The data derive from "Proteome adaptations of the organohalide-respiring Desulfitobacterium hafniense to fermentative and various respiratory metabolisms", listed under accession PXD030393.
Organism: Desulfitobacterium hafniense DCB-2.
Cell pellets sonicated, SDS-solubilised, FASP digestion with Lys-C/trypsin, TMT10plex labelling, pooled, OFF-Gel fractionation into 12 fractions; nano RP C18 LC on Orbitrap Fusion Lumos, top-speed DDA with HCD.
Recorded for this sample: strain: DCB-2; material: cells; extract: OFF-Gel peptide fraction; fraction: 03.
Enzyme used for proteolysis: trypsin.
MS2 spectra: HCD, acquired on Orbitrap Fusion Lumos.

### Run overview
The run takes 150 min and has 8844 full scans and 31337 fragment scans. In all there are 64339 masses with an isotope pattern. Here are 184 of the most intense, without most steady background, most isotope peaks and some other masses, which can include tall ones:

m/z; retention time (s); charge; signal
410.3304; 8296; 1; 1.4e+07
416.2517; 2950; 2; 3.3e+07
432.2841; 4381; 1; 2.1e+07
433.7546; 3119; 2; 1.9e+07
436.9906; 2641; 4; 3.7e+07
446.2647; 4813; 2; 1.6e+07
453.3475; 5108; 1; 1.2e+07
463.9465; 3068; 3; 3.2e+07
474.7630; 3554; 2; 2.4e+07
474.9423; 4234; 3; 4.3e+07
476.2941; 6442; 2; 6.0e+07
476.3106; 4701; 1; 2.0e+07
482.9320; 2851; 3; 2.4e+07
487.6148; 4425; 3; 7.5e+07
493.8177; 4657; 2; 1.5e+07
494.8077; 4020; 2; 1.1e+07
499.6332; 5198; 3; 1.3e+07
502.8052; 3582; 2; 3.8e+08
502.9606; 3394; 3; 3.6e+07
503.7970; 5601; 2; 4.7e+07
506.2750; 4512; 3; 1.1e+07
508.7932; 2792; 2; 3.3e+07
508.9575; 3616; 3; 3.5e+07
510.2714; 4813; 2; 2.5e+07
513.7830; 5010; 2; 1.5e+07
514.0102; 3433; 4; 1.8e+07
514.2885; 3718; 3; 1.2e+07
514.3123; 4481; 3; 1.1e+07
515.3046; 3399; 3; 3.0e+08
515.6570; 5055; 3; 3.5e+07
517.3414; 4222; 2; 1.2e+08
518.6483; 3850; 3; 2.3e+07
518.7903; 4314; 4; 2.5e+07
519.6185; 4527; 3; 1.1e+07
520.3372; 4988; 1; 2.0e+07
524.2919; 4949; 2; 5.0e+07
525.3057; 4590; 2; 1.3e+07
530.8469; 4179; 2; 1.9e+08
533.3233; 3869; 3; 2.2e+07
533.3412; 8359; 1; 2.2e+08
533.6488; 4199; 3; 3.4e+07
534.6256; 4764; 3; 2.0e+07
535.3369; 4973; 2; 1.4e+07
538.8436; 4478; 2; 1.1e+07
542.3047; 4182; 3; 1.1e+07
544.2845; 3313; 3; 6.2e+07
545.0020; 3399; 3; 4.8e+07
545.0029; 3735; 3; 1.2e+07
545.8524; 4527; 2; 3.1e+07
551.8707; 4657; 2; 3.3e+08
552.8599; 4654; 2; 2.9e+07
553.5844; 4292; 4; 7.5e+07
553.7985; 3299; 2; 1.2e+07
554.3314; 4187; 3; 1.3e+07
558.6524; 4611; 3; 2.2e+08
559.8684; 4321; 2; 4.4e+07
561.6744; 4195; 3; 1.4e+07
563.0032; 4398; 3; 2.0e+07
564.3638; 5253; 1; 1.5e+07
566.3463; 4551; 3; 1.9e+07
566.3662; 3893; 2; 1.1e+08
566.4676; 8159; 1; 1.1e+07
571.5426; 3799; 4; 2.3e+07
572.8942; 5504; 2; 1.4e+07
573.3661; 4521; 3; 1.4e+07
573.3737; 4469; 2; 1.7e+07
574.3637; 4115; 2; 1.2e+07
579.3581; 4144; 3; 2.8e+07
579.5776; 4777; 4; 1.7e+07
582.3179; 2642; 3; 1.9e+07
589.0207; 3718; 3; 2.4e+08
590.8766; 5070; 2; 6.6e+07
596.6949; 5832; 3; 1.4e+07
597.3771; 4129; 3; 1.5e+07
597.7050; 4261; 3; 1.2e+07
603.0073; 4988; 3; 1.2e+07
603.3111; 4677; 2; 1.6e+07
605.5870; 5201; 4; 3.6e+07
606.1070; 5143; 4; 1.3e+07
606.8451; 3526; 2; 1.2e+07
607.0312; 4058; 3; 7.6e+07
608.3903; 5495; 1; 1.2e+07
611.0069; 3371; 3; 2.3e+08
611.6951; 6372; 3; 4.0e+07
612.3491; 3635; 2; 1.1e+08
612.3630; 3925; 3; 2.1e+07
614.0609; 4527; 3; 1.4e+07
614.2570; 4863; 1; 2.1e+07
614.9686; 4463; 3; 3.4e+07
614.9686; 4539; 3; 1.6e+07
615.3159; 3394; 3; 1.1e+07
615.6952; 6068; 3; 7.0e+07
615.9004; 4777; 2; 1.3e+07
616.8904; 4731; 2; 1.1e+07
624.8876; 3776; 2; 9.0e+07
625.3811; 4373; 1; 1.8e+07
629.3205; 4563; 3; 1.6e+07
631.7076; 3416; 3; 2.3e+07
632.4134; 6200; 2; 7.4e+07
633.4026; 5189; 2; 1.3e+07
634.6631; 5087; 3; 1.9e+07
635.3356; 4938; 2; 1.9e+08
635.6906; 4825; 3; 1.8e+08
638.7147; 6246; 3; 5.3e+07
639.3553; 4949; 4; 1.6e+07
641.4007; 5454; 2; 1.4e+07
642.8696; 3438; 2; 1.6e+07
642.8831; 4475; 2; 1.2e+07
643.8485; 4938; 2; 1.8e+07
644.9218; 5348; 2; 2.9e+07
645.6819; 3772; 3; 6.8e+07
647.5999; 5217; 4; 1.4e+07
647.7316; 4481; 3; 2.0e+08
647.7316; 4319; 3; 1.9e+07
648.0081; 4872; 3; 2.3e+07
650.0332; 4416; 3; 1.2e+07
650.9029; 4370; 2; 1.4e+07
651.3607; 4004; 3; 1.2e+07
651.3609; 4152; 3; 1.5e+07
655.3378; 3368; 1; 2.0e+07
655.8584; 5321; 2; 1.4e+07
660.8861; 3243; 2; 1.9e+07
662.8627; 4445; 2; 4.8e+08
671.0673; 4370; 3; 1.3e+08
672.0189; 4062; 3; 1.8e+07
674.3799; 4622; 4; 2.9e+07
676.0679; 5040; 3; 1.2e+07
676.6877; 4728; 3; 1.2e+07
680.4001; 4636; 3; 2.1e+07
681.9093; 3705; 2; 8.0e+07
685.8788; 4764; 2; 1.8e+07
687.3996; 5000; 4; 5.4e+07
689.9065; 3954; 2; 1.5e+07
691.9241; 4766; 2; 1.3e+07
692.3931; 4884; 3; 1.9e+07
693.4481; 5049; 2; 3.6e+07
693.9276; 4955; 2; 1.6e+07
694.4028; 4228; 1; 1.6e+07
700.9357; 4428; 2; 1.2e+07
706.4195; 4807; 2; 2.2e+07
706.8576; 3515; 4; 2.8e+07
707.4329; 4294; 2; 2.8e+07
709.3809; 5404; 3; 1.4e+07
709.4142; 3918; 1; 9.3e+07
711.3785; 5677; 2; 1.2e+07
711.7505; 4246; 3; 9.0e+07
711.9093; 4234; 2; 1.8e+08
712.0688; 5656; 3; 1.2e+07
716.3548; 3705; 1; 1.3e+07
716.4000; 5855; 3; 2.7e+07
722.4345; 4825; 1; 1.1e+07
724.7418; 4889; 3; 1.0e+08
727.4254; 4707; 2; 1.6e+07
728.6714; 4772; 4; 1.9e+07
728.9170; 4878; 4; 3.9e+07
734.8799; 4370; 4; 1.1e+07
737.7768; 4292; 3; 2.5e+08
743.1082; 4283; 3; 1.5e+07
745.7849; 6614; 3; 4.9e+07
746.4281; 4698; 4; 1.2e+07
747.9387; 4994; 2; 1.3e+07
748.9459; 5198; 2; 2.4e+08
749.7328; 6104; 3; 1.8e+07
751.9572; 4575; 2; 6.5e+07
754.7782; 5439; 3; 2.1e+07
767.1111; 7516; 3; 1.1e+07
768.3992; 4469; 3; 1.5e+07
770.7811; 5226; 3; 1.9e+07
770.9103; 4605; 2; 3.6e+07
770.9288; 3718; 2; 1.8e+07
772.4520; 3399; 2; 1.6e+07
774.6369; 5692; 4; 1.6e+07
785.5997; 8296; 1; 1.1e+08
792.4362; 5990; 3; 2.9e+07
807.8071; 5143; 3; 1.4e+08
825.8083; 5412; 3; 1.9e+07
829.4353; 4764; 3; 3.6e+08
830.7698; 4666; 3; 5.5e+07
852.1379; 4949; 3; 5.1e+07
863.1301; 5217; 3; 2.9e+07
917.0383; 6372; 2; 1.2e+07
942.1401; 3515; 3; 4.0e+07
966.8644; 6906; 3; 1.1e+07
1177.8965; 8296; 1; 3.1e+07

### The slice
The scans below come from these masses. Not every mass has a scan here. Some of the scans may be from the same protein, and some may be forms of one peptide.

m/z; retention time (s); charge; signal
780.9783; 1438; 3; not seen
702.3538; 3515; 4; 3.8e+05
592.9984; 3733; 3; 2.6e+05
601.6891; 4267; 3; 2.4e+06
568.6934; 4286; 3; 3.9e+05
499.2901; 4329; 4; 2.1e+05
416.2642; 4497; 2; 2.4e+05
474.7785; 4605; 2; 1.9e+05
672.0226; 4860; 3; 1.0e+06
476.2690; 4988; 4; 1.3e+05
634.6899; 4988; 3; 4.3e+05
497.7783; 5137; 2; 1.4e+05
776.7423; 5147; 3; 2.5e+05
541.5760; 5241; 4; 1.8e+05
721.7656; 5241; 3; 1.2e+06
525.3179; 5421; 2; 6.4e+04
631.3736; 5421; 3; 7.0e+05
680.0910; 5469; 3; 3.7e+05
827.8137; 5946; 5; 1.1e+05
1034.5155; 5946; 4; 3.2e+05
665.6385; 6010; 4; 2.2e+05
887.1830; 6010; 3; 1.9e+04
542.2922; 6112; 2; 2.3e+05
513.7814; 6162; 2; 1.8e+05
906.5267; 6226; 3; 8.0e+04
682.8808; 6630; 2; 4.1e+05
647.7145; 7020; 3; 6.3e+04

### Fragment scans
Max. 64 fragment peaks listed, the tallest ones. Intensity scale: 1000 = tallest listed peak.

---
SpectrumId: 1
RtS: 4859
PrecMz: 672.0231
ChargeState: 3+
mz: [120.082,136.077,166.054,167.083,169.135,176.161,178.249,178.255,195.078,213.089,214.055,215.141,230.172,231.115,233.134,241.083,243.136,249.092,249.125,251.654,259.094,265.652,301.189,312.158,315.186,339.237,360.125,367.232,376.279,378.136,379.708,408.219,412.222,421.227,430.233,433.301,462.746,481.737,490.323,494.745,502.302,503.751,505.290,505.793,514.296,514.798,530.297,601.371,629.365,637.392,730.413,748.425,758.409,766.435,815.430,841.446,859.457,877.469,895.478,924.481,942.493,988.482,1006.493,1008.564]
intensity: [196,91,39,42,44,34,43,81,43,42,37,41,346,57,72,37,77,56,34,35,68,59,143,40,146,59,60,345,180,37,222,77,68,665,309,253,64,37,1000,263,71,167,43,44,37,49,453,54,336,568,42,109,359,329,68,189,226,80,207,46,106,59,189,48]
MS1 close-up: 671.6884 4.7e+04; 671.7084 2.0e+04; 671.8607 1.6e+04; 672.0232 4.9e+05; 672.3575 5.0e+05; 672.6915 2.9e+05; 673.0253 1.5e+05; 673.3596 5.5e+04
Best candidate: (tmt)-HYVETM(ox)IEEFGGK(tmt) (confident, 99%)
Assignments: 490.323 y3; 421.227 b5-18^2; 637.392 y4; 530.297 b2; 758.409 b4; 230.172 tag ion; 367.232 b1; 629.365 b3; 766.435 y5; 430.233 b5^2; 494.745 b6-18^2; 433.301 y2; 859.457 b5; 379.708 b4^2; 895.478 y6; 120.082 Imm-F; 841.446 b5-18; 1006.493 b6; 376.279 y1; 503.751 b6^2; 315.186 b3^2; 748.425 y5-18; 942.493 b6-64; 136.077 Imm-Y; 877.469 y6-18; 243.136 IE internal; 502.302 a2; 259.094 EE internal; 360.125 ETM(ox)-18 internal; 265.652 b2^2; 988.482 b6-18; 339.237 a1; 249.092 TM(ox) internal; 601.371 a3; 1008.564 y7; 730.413 a4; 215.141 IE-28 internal; 241.083 EE-18 internal; 378.136 ETM(ox) internal

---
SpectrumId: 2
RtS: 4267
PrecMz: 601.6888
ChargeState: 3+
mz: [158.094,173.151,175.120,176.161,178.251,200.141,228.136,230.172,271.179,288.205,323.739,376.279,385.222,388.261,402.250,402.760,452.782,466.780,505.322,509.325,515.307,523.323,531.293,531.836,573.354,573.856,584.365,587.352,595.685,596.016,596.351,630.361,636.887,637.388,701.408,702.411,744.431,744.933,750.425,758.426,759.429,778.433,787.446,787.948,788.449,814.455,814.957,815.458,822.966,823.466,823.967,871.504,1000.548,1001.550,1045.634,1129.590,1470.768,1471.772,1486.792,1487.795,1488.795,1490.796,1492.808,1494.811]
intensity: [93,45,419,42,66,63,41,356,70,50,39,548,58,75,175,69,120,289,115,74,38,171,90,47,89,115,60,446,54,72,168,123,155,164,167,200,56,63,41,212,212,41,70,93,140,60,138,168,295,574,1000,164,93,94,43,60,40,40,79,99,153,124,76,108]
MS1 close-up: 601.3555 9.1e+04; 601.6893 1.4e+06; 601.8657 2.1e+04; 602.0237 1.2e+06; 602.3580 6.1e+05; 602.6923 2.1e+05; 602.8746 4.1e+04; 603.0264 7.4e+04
Best candidate: (tmt)-SK(tmt)EELQVENLR (confident, 99%)
Assignments: 587.352 b6^2; 175.120 y1; 230.172 tag ion; 466.780 b4^2; 758.426 y6; 402.250 y3; 523.323 b5^2; 701.408 b8^2; 637.388 b7^2 isotope; 871.504 y7; 636.887 b7^2; 630.361 y5; 1001.550 y8 isotope; 158.094 y1-17; 1000.548 y8; 531.293 y4; 596.016 parent-17^3; 271.179 y2-17; 1129.590 y9; 385.222 y3-17; 595.685 parent-18^3; 288.205 y2; 1045.634 b5

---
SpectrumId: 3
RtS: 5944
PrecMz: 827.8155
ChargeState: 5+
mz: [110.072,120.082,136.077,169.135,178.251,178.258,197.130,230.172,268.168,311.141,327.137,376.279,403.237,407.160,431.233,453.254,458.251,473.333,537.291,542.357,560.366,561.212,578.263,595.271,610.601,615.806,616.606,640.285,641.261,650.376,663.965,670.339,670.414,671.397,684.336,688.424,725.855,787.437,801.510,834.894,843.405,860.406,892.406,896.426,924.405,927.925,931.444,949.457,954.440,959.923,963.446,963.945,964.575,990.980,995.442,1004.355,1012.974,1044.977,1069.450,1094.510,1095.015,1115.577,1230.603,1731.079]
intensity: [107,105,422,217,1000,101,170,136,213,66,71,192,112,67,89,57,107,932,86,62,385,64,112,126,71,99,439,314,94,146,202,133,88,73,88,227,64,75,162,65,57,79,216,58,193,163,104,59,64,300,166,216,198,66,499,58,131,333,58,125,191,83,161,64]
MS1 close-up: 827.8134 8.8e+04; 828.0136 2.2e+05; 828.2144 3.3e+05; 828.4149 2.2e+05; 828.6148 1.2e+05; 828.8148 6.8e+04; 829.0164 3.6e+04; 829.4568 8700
Best candidate: (tmt)-SGYLHQAEDHM(ox)M(ox)ADAAVVPVAYYNEFYLQSPK(tmt) (confident, 99%)
Assignments: 473.333 y2; 995.442 b16^2; 616.606 b14^3; 136.077 Imm-Y; 560.366 y3; 1044.977 b17^2; 640.285 b15^3; 959.923 b15^2; 688.424 y4; 169.135 VP-28 internal; 268.168 PVA internal; 663.965 b16^3; 964.575 y6; 924.405 b14^2; 376.279 y1; 1095.015 b18^2 isotope; 197.130 VP internal; 801.510 y5; 1230.603 b9; 650.376 b4; 230.172 tag ion; 1094.510 b18^2; 578.263 b13^3; 110.072 Imm-H; 458.251 b6^2; 120.082 Imm-F; 615.806 b9^2; 431.233 PVAY internal; 670.414 y4-18; 684.336 b10^2; 537.291 b3; 1115.577 b8; 787.437 b5; 671.397 y4-17; 327.137 YY internal; 407.160 YNE internal; 311.141 FY internal; 542.357 y3-18

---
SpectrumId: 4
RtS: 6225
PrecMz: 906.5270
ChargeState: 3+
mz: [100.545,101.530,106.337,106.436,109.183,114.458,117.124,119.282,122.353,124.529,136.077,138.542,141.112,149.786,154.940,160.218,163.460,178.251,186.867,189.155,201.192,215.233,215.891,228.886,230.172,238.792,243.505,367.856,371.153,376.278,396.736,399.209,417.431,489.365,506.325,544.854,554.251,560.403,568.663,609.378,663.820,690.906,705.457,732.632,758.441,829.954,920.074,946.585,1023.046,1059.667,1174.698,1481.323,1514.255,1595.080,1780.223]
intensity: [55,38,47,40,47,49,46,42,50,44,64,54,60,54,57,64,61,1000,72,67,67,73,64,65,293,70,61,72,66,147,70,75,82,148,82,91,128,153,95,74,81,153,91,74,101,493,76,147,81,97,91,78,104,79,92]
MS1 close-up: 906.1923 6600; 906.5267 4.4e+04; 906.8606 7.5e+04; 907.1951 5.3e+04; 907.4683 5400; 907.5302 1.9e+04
Best candidate: (tmt)-YLK(tmt)PQEYYDLSEGIALK(tmt) (confident, 99%)
Assignments: 829.954 b9^2; 230.172 tag ion; 560.403 y3; 690.906 b7^2; 489.365 y2; 946.585 y7; 376.278 y1; 1059.667 y8; 1174.698 y9; 544.854 b5^2; 506.325 b2; 1023.046 b13^2; 609.378 b6^2; 136.077 Imm-Y

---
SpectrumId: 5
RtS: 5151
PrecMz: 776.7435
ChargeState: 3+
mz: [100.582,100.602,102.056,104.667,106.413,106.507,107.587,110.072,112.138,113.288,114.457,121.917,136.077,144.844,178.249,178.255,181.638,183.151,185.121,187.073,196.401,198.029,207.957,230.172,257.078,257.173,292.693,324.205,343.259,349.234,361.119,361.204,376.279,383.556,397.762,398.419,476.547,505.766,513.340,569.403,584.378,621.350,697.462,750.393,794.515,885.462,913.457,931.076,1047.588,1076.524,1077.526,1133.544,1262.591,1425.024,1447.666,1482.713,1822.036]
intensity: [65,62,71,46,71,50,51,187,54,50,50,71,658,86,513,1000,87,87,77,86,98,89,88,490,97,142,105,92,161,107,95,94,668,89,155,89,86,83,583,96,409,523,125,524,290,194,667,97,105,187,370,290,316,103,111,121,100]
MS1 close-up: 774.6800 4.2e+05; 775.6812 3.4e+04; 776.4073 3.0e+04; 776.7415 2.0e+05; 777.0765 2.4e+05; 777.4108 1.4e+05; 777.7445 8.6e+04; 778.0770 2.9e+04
Best candidate: (tmt)-LYDEYYGEANSPLAHK(tmt) (confident, 99%)
Assignments: 376.279 y1; 913.457 b5; 136.077 Imm-Y; 513.340 y2; 750.393 b4; 621.350 b3; 230.172 tag ion; 584.378 y3; 1262.591 b8; 794.515 y5; 1133.544 b7; 885.462 a5; 1076.524 b6; 110.072 Imm-H; 343.259 b1; 397.762 y5^2; 257.173 y2^2; 697.462 y4; 1447.666 b10; 349.234 y4^2; 292.693 y3^2; 187.073 GE internal; 102.056 Imm-E

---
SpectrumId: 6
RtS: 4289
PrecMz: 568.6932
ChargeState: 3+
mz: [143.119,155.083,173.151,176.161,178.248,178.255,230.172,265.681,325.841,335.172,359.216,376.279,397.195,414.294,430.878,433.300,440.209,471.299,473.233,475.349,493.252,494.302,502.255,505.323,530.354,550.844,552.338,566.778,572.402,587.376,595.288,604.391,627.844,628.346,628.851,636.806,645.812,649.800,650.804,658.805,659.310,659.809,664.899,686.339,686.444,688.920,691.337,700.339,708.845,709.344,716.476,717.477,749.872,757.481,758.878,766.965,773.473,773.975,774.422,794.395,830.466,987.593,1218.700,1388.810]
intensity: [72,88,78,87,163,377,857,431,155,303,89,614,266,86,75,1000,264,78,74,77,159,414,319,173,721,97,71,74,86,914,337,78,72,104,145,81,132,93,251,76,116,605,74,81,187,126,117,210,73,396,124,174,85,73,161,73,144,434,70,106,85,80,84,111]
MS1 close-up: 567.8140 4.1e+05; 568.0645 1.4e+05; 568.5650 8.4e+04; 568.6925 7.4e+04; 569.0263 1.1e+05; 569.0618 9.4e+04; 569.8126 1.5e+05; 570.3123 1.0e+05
Best candidate: (tmt)-VK(tmt)EGDLVEK(tmt) (probable, 90%)
Assignments: 230.172 tag ion; 376.279 y1; 494.302 b5^2; 717.477 y4; 505.323 y2; 550.844 b6^2; 987.593 b5; 604.391 y3; 664.899 b8^2

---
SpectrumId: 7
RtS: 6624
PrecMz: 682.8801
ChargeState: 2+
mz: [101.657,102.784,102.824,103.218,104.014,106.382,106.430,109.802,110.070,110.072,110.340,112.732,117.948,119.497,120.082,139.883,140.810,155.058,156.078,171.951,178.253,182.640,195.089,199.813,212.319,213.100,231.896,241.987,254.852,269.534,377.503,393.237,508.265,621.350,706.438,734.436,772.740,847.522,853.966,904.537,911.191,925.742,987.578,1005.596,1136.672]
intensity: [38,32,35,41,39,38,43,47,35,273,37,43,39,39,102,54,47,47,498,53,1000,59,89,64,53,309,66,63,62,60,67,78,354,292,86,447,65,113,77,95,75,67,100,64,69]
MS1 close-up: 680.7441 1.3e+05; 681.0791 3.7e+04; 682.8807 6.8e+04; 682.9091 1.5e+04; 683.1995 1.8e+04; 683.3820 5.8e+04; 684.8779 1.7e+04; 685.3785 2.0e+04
Best candidate: (tmt)-YDLLIGTFGH (confident, 99%)
Assignments: 156.078 y1; 734.436 b4; 508.265 b2; 213.100 y2; 621.350 b3; 110.072 Imm-H; 847.522 b5; 120.082 Imm-F; 987.578 b7-18; 904.537 b6; 195.089 y2-18; 706.438 a4; 393.237 b1; 1005.596 b7

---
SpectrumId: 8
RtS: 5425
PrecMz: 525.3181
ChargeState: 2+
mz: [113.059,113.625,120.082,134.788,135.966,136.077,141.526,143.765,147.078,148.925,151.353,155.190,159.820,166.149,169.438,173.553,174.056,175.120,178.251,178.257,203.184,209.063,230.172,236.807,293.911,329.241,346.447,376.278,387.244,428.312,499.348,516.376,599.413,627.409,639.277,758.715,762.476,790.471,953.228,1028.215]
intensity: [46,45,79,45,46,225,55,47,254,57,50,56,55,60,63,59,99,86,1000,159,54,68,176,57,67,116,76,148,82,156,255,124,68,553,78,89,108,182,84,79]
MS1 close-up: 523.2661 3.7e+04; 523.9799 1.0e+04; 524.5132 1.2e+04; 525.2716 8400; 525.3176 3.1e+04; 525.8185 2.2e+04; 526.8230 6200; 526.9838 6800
Best candidate: (tmt)-VVAQYLQ (confident, 98%)
Assignments: 627.409 b4; 499.348 b3; 147.078 y1; 136.077 Imm-Y; 790.471 b5; 230.172 tag ion; 428.312 b2; 329.241 b1; 762.476 a5; 599.413 a4

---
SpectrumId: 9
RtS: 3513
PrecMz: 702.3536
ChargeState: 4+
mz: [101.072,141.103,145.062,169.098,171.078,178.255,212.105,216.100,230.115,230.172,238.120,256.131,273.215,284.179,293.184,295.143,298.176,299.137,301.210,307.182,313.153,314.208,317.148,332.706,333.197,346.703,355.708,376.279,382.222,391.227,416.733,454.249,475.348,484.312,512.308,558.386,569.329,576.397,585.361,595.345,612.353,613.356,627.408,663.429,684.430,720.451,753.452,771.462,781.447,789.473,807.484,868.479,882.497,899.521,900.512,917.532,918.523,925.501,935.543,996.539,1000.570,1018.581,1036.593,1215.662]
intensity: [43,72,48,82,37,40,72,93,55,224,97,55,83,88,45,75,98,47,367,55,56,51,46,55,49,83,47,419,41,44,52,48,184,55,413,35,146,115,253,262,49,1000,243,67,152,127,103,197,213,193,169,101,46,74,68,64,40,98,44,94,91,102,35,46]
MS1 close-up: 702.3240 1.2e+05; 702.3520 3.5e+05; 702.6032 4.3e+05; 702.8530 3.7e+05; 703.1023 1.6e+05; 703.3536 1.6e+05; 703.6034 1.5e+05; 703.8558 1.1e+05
Best candidate: unidentified

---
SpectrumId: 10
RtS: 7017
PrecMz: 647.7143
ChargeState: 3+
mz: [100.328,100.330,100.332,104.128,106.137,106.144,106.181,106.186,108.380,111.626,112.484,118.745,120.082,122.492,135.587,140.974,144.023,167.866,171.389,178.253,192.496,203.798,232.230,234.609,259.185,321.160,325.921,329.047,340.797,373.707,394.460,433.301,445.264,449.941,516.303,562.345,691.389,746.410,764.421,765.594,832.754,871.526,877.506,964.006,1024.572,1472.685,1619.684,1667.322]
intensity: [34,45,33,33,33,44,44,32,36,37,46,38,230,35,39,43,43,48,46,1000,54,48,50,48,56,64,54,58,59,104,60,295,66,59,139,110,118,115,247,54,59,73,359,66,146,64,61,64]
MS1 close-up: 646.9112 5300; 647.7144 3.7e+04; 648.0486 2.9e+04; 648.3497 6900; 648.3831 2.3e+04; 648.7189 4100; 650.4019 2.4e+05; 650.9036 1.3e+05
Best candidate: (tmt)-SQAFTLFLIEEGK(tmt) (confident, 99%)
Assignments: 877.506 b6; 433.301 y2; 764.421 b5; 120.082 Imm-F; 1024.572 b7; 516.303 b3; 691.389 y4; 746.410 b5-18; 562.345 y3; 445.264 b2

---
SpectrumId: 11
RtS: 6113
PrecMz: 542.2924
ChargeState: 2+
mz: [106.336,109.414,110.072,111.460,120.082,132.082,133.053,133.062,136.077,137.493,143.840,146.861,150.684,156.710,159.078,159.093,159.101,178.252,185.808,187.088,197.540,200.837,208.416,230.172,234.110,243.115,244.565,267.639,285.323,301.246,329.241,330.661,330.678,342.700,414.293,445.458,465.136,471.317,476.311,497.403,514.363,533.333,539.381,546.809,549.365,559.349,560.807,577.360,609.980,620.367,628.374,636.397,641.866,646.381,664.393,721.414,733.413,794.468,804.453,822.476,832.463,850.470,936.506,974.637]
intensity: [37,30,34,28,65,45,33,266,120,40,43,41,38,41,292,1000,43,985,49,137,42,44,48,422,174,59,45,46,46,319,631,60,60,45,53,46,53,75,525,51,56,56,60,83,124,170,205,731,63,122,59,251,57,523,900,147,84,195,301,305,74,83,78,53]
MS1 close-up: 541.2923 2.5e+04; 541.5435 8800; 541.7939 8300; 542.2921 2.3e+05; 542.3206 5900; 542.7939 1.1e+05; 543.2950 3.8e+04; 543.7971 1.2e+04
Best candidate: (tmt)-VFTSWTGG (confident, 99%)
Assignments: 159.093 Imm-W; 664.393 b4; 577.360 b3; 329.241 b1; 476.311 b2; 646.381 b4-18; 230.172 tag ion; 301.246 a1; 822.476 a5; 159.078 TG internal; 133.062 y2; 636.397 a4; 234.110 y3; 559.349 b3-18; 549.365 a3; 850.470 b5; 832.463 b5-18; 120.082 Imm-F

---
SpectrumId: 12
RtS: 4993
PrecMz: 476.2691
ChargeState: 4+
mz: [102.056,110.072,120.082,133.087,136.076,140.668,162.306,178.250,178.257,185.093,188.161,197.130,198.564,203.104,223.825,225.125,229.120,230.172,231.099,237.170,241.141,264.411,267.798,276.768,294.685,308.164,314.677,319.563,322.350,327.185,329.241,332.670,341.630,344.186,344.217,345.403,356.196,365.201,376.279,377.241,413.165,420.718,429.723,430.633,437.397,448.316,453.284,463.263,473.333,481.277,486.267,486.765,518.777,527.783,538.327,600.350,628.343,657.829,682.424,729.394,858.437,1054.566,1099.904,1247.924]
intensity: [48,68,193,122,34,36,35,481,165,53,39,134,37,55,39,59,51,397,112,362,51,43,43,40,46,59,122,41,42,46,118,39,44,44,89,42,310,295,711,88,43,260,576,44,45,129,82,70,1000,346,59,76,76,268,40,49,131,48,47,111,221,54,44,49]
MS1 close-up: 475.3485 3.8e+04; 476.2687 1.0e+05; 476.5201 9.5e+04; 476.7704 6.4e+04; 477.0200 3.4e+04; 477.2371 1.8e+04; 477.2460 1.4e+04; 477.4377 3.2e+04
Best candidate: (tmt)-NHFTELTEIDPK(tmt) (confident, 99%)
Assignments: 473.333 y2; 376.279 y1; 429.723 b5^2; 230.172 tag ion; 237.170 y2^2; 481.277 b2; 356.196 b4-18^2; 365.201 b4^2; 527.783 b7-18^2; 420.718 b5-18^2; 858.437 b5; 120.082 Imm-F; 628.343 b3; 314.677 b3^2; 231.099 TE internal; 729.394 b4; 344.217 b1; 453.284 a2; 463.263 b2-18; 110.072 Imm-H; 486.267 b6^2; 203.104 TE-28 internal; 1054.566 b7-18; 229.120 ID internal; 241.141 b2^2; 600.350 a3; 102.056 Imm-E; 294.685 y3^2; 344.186 TEL internal

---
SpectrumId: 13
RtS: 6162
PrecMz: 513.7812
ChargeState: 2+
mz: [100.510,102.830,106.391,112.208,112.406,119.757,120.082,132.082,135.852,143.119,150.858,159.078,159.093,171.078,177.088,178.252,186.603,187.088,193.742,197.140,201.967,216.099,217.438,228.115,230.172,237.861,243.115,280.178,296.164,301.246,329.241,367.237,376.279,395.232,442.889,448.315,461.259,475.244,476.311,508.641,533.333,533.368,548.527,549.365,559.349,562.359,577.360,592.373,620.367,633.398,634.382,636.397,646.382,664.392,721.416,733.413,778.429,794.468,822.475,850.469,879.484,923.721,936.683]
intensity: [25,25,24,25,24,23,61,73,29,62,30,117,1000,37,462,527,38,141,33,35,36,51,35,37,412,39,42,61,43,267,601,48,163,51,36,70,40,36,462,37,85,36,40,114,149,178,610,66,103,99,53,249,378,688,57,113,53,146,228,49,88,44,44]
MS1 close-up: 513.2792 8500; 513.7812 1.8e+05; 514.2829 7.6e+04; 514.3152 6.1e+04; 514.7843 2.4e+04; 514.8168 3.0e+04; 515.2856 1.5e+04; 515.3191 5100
Relative to scan 11, the neutral mass is about 57.02 Da lighter. The peaks in common include scan 11's b1, b2, b3, b4 and b5. Moved by the same mass: scan 11's y3 to 177.088 (y2 here).
Best candidate: (tmt)-VFTSWTG (probable, 90%)
Assignments: 159.093 Imm-W; 664.392 b4; 577.360 b3; 329.241 b1; 177.088 y2; 476.311 b2; 230.172 tag ion; 646.382 b4-18; 301.246 a1; 636.397 a4; 822.475 a5; 559.349 b3-18; 159.078 y2-18; 549.365 a3; 448.315 a2; 120.082 Imm-F; 850.469 b5

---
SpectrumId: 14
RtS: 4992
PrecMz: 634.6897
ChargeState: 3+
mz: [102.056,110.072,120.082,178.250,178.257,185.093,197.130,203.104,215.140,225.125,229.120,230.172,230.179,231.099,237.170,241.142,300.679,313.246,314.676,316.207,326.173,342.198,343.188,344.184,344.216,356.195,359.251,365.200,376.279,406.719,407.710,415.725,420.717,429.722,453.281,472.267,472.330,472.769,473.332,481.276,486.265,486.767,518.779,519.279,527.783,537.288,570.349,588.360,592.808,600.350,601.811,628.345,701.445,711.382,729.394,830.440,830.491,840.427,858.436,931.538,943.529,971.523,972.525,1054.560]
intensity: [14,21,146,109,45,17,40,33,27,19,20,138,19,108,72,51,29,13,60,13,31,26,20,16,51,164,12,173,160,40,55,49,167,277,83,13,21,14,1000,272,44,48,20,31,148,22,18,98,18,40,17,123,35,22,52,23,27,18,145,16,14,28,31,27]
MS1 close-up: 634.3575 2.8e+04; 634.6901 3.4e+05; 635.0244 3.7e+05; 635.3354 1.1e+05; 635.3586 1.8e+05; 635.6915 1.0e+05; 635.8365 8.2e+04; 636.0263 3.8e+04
The same neutral mass as scan 12, at another charge and at about the same time. Recurring here: that scan's b4, b4^2, b5, b5^2, b6^2, y1, y2 and y2^2.
Best candidate: (tmt)-NHFTELTEIDPK(tmt) (confident, 99%)
Assignments: 473.332 y2; 429.722 b5^2; 481.276 b2; 365.200 b4^2; 420.717 b5-18^2; 356.195 b4-18^2; 376.279 y1; 527.783 b7-18^2; 120.082 Imm-F; 858.436 b5; 230.172 tag ion; 628.345 b3; 231.099 TE internal; 588.360 y3; 453.281 a2; 237.170 y2^2; 314.676 b3^2; 729.394 b4; 241.142 b2^2; 344.216 b1; 486.767 b6^2 isotope; 486.265 b6^2; 600.350 a3; 197.130 LT-18 internal; 701.445 y4; 203.104 TE-28 internal; 326.173 IDP internal; 972.525 b6 isotope; 971.523 b6; 215.140 LT internal; 830.491 y5; 1054.560 b7-18; 830.440 a5; 110.072 Imm-H; 229.120 ID internal; 840.427 b5-18; 570.349 y3-18; 931.538 y6; 344.184 TEL internal; 943.529 a6; 102.056 Imm-E; 359.251 y1-17

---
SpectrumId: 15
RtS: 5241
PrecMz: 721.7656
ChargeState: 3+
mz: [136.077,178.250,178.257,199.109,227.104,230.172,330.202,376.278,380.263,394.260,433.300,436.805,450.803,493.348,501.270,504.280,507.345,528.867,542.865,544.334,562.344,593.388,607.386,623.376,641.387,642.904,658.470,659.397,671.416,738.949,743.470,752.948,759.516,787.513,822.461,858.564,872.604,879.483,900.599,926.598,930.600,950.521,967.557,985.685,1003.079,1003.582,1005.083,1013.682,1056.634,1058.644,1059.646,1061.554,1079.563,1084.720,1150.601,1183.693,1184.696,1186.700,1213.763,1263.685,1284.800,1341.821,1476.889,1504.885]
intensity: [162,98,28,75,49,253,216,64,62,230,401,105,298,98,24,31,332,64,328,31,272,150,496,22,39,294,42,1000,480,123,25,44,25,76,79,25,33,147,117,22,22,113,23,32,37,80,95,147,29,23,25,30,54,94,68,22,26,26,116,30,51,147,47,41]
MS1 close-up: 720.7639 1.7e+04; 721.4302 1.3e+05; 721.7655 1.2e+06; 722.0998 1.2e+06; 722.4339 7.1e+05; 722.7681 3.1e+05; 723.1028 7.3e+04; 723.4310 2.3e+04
Best candidate: (tmt)-AK(tmt)ELLAEAGYPEGK(tmt) (confident, 99%)
Assignments: 659.397 y4; 607.386 b7^2; 671.416 b9^2; 433.300 y2; 507.345 b5^2; 542.865 b6^2; 450.803 b4^2; 642.904 b8^2; 562.344 y3; 230.172 tag ion; 394.260 b3^2; 330.202 y4^2; 136.077 Imm-Y; 1341.821 b9; 879.483 y6; 1013.682 b5; 900.599 b4; 1213.763 b7; 950.521 y7; 1084.720 b6; 822.461 y5; 787.513 b3; 199.109 PE-28 internal; 1150.601 y9; 376.278 y1; 1079.563 y8; 1284.800 b8; 227.104 PE internal; 1476.889 a10; 752.948 b10^2; 658.470 b2; 1504.885 b10; 641.387 y4-18; 872.604 a4; 985.685 a5; 544.334 y3-18; 1263.685 y10; 1061.554 y8-18; 759.516 a3

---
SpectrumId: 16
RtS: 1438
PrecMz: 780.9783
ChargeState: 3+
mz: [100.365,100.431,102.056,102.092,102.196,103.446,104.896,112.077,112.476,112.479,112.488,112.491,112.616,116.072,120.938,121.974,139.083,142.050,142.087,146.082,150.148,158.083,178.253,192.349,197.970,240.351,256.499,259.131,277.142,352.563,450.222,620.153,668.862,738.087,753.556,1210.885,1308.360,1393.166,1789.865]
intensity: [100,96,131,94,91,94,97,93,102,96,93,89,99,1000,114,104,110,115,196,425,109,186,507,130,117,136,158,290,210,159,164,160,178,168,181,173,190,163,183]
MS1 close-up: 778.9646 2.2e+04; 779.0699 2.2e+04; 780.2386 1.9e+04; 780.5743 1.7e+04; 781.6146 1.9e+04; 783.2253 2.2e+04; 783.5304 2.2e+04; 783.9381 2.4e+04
Best candidate: no reliable match

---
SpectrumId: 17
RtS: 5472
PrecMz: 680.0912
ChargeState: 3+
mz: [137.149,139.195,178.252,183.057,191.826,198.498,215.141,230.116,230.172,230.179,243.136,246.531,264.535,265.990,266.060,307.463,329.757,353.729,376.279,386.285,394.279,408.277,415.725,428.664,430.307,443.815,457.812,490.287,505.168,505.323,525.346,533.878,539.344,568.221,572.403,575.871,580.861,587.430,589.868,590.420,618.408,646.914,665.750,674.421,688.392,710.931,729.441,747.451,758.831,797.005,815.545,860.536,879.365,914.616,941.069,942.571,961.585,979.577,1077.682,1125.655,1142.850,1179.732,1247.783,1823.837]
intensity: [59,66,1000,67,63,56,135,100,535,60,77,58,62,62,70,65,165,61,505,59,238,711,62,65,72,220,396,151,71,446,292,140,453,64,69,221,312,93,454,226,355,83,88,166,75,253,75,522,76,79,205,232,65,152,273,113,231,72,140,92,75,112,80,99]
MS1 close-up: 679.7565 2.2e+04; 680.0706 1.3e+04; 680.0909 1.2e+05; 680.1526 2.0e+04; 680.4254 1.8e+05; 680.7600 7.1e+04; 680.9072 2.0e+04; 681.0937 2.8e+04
Best candidate: (tmt)-K(tmt)VEVYTIELEK(tmt) (confident, 99%)
Assignments: 408.277 b3^2; 230.172 tag ion; 747.451 y4; 376.279 y1; 589.868 b6^2; 539.344 b5^2; 505.323 y2; 457.812 b4^2; 618.408 y3; 580.861 b6-18^2; 710.931 b8^2; 860.536 y5; 961.585 y6; 815.545 b3; 674.421 parent-17^3; 914.616 b4; 1077.682 b5; 215.141 TI internal; 587.430 b1; 243.136 IE internal; 729.441 y4-18

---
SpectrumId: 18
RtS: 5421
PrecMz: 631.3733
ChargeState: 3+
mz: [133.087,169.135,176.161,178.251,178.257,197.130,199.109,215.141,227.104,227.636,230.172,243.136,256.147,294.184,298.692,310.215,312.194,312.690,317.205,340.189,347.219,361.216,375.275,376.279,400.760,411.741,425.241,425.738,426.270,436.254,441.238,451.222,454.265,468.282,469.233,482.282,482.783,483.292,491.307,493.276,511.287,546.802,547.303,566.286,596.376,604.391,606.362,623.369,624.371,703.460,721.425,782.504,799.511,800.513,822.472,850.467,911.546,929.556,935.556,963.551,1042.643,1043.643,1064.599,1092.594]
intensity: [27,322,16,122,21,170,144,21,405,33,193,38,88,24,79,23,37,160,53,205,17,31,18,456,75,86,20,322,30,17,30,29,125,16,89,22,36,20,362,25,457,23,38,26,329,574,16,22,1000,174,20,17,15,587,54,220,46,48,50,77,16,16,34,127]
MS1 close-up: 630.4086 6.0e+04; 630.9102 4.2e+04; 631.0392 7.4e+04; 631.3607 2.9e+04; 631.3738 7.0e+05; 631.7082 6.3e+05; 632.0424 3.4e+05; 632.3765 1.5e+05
Best candidate: (tmt)-SHGLPELEPVLDK(tmt) (confident, 99%)
Assignments: 624.371 b4; 800.513 y5; 604.391 y3; 511.287 b3; 376.279 y1; 227.104 PE internal; 491.307 y2; 596.376 a4; 169.135 PV-28 internal; 425.738 b6^2; 850.467 b6; 340.189 LPE internal; 230.172 tag ion; 703.460 y4; 197.130 PV internal; 312.690 b4^2; 199.109 PE-28 internal; 1092.594 b8; 454.265 b2; 469.233 PELE internal; 256.147 b3^2; 963.551 b7; 400.760 y5^2; 822.472 a6; 317.205 b1; 935.556 a7; 929.556 y6; 911.546 y6-18; 243.136 EL internal; 1064.599 a8; 227.636 b2^2; 361.216 b5^2; 426.270 a2; 566.286 PELEP internal; 493.276 b3-18; 294.184 y3-17^2; 546.802 b8^2; 310.215 PVL internal; 482.282 b7^2; 215.141 EL-28 internal; 425.241 PVLD internal; 483.292 a3; 721.425 b5; 782.504 y5-18; 436.254 b2-18; 1042.643 y7; 1043.643 y7 isotope; 606.362 b4-18

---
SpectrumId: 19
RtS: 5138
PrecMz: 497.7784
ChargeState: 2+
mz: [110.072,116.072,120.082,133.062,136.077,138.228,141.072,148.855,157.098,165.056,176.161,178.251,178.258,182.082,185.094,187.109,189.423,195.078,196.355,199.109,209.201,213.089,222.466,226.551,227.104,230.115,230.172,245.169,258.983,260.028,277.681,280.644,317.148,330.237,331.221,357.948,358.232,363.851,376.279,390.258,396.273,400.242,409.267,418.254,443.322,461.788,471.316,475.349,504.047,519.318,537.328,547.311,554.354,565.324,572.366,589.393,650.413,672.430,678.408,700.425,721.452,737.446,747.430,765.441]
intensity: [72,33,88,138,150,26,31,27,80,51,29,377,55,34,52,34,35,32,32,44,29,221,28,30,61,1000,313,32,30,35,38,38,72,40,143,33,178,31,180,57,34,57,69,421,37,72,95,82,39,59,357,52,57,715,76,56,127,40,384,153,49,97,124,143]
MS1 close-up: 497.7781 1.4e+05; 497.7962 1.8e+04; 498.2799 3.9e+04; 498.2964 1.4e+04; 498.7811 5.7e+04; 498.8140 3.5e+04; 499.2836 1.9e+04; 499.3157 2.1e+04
Best candidate: (tmt)-TSFLSPN (confident, 99%)
Assignments: 230.115 y2; 565.324 b3; 418.254 b2; 678.408 b4; 537.328 a3; 230.172 tag ion; 213.089 y2-17; 331.221 b1; 765.441 b5; 133.062 y1; 650.413 a4; 747.430 b5-18; 737.446 a5; 120.082 Imm-F; 157.098 SP-28 internal; 317.148 y3; 390.258 a2; 400.242 b2-18; 547.311 b3-18; 185.094 SP internal

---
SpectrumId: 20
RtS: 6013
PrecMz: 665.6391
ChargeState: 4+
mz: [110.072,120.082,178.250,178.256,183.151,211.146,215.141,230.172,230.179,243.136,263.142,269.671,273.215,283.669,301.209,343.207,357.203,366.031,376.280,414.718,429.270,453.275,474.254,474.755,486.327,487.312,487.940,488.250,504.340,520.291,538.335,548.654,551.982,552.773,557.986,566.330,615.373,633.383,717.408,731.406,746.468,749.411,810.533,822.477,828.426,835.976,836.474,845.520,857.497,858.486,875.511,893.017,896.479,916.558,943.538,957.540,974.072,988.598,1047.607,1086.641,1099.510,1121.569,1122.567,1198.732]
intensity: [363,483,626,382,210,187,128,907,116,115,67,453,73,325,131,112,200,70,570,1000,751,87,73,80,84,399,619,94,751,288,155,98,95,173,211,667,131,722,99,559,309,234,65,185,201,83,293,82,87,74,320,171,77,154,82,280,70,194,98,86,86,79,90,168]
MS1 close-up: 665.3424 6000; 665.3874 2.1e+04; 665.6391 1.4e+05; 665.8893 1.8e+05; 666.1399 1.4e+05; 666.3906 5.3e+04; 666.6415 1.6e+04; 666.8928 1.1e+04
Best candidate: (tmt)-AQHFDFEK(tmt)PILELEQK(tmt) (confident, 99%)
Assignments: 414.718 b5^2; 230.172 tag ion; 504.340 y2; 429.270 b2; 633.383 y3; 566.330 b3; 487.940 b8^3; 376.280 y1; 731.406 b8^2; 120.082 Imm-F; 487.312 y2-17; 110.072 Imm-H; 283.669 b3^2; 875.511 y5; 746.468 y4; 836.474 b10^2; 520.291 b9^3; 957.540 b12^2; 749.411 DFEK(tmt) internal; 557.986 b10^3; 183.151 PI-28 internal; 828.426 b5; 357.203 b4^2; 988.598 y6; 211.146 PI internal; 552.773 b7^2; 893.017 b11^2; 1198.732 y8; 538.335 a3; 916.558 y11^2; 301.209 b1; 615.373 y3-18; 215.141 LE-28 internal; 243.136 LE internal; 1047.607 y13^2; 488.250 b6^2; 857.497 y5-18; 453.275 PILE internal; 486.327 y2-18; 858.486 y5-17; 273.215 a1; 974.072 y12^2

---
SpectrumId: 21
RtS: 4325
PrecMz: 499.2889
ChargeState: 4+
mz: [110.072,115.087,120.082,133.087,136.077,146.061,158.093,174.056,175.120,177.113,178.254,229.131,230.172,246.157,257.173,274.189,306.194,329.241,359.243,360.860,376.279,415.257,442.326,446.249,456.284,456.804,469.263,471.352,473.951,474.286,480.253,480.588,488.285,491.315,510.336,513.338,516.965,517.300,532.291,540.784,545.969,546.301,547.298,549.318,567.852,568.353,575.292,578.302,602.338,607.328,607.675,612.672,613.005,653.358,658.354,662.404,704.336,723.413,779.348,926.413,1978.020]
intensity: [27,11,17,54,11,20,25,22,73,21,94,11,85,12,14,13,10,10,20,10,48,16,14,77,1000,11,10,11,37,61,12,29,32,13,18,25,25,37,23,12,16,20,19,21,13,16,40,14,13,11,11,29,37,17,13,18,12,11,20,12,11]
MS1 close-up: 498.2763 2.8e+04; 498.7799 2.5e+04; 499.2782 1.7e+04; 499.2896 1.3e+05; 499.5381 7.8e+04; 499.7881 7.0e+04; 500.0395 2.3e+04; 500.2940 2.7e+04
Best candidate: (tmt)-TDEERDK(tmt)IW(kyn)LAR (probable, 90%)
Assignments: 230.172 tag ion; 446.249 b2; 175.120 y1; 474.286 y9^3 isotope; 575.292 b3; 473.951 y9^3; 517.300 y10^3 isotope; 516.965 y10^3; 158.093 y1-17; 532.291 y4-17; 549.318 y4; 546.301 b9^3 isotope; 359.243 y3; 547.298 a3; 662.404 y5; 510.336 y6^2; 545.969 b9^3; 568.353 y7^2 isotope; 658.354 b7-17^2; 567.852 y7^2; 704.336 b4; 246.157 y2; 229.131 y2-17; 723.413 b8^2

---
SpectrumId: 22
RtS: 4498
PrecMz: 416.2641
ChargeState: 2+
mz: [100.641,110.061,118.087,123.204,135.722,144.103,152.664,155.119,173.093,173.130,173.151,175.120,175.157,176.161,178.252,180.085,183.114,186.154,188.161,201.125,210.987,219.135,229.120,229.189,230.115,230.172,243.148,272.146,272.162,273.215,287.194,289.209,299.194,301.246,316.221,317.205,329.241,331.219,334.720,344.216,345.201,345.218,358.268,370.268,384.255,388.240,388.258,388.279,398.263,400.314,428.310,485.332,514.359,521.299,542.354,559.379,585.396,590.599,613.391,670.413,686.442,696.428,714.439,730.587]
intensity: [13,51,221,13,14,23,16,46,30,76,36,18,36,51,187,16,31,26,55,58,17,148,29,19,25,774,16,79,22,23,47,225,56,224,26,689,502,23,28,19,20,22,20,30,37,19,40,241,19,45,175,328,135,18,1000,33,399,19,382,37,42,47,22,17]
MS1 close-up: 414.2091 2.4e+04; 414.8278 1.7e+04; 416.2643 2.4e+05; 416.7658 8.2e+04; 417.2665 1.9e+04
Best candidate: unknown

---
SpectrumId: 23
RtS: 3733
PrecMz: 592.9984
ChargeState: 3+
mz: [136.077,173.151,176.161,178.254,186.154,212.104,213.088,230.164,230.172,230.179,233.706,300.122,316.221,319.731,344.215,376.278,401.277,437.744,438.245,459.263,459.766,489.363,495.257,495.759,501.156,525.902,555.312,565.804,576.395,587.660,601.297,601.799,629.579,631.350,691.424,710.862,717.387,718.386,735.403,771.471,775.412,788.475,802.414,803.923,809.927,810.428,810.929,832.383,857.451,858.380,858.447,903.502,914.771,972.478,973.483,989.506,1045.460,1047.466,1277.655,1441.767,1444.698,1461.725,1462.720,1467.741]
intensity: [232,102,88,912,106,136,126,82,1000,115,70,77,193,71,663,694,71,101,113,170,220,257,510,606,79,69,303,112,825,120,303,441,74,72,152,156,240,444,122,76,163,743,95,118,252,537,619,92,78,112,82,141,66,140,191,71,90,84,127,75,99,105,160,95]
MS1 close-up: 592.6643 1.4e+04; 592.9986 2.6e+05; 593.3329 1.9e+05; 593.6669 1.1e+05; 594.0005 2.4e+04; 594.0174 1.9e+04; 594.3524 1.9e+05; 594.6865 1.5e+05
Best candidate: (tmt)-NPNYRDPDSIK(tmt) (confident, 99%)
Assignments: 230.172 tag ion; 576.395 y3; 788.475 y5; 376.278 y1; 344.215 b1; 495.759 b6^2 isotope; 495.257 b6^2; 601.799 b8^2 isotope; 601.297 b8^2; 555.312 b3; 489.363 y2; 717.387 y10^2; 136.077 Imm-Y; 316.221 a1; 691.424 y4; 903.502 y6; 972.478 b6-17; 212.104 PN internal; 213.088 DP internal; 438.245 b5^2 isotope; 437.744 b5^2; 858.447 b5-17 isotope; 857.451 b5-17; 300.122 PDS internal; 989.506 b6

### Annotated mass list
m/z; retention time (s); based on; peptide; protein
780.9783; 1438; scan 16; unassigned; -
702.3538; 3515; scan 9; unassigned; -
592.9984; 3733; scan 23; (tmt)-NPNYRDPDSIK(tmt); Extracellular solute-binding protein family 5 (B8FZX8)
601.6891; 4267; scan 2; (tmt)-SK(tmt)EELQVENLR; GTP diphosphokinase (B8FQT9)
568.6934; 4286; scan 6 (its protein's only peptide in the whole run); (tmt)-VK(tmt)EGDLVEK(tmt); Secretion protein HlyD family protein (B8FRD8) (rests on one peptide)
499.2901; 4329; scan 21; (tmt)-TDEERDK(tmt)IW(kyn)LAR; FAD linked oxidase domain protein (B8FWM1)
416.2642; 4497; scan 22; unassigned; -
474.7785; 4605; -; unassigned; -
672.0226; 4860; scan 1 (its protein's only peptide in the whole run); (tmt)-HYVETM(ox)IEEFGGK(tmt); ligA (rests on one peptide)
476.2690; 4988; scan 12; (tmt)-NHFTELTEIDPK(tmt); Hydrogenase, Fe-only (B8FRF9)
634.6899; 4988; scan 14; (tmt)-NHFTELTEIDPK(tmt); Hydrogenase, Fe-only (B8FRF9)
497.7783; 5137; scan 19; (tmt)-TSFLSPN; Putative amidase domain-containing protein (B8FUB8)
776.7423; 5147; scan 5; (tmt)-LYDEYYGEANSPLAHK(tmt); Hydrogenase, Fe-only (B8FRF9)
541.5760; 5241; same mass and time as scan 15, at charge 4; (tmt)-AK(tmt)ELLAEAGYPEGK(tmt); Extracellular solute-binding protein family 5 (B8FZX8)
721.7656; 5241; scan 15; (tmt)-AK(tmt)ELLAEAGYPEGK(tmt); Extracellular solute-binding protein family 5 (B8FZX8)
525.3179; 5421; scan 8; (tmt)-VVAQYLQ; Extracellular solute-binding protein family 5 (B8FZX8)
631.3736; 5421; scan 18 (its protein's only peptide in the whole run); (tmt)-SHGLPELEPVLDK(tmt); histidine kinase (B8FY92) (rests on one peptide)
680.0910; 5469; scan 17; (tmt)-K(tmt)VEVYTIELEK(tmt); Transcriptional regulator, XRE family (B8FYC1)
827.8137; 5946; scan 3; (tmt)-SGYLHQAEDHM(ox)M(ox)ADAAVVPVAYYNEFYLQSPK(tmt); Extracellular solute-binding protein family 5 (B8FZX8)
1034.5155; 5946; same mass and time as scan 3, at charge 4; (tmt)-SGYLHQAEDHM(ox)M(ox)ADAAVVPVAYYNEFYLQSPK(tmt); Extracellular solute-binding protein family 5 (B8FZX8)
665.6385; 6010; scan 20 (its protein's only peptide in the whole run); (tmt)-AQHFDFEK(tmt)PILELEQK(tmt); accA (rests on one peptide)
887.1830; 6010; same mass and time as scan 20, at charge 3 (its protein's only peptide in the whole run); (tmt)-AQHFDFEK(tmt)PILELEQK(tmt); accA (rests on one peptide)
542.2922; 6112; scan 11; (tmt)-VFTSWTGG; Protease 1 (P15636) of Achromobacter lyticus, a contaminant
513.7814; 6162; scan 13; (tmt)-VFTSWTG; Protease 1 (P15636) of Achromobacter lyticus, a contaminant
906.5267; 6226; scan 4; (tmt)-YLK(tmt)PQEYYDLSEGIALK(tmt); GTP diphosphokinase (B8FQT9)
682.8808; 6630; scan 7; (tmt)-YDLLIGTFGH; FAD linked oxidase domain protein (B8FWM1)
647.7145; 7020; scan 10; (tmt)-SQAFTLFLIEEGK(tmt); Dinitrogenase iron-molybdenum cofactor biosynthesis protein (B8FWH1)

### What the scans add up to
- Scans 2 and 4: 2 peptides of GTP diphosphokinase (Dhaf_3609, B8FQT9). These scans cover residues 108-118 and 187-203 of its 726 residues.
- Scans 3, 8, 15 and 23: 4 peptides of Extracellular solute-binding protein family 5 (Dhaf_3016, B8FZX8). These scans cover residues 231-241, 374-387, 404-410 and 493-524 of its 545 residues.
- Scans 5, 12 and 14: 2 peptides of Hydrogenase, Fe-only (Dhaf_2037, B8FRF9). These scans cover residues 815-826 and 1029-1044 of its 1150 residues.
- Scans 7 and 21: 2 peptides of FAD linked oxidase domain protein (Dhaf_4518, B8FWM1). These scans cover residues 313-324 and 364-373 of its 462 residues.
- Scans 11 and 13: 2 peptides of Protease 1 (P15636, Achromobacter lyticus), a common contaminant. These scans cover residues 435-442 of its 653 residues.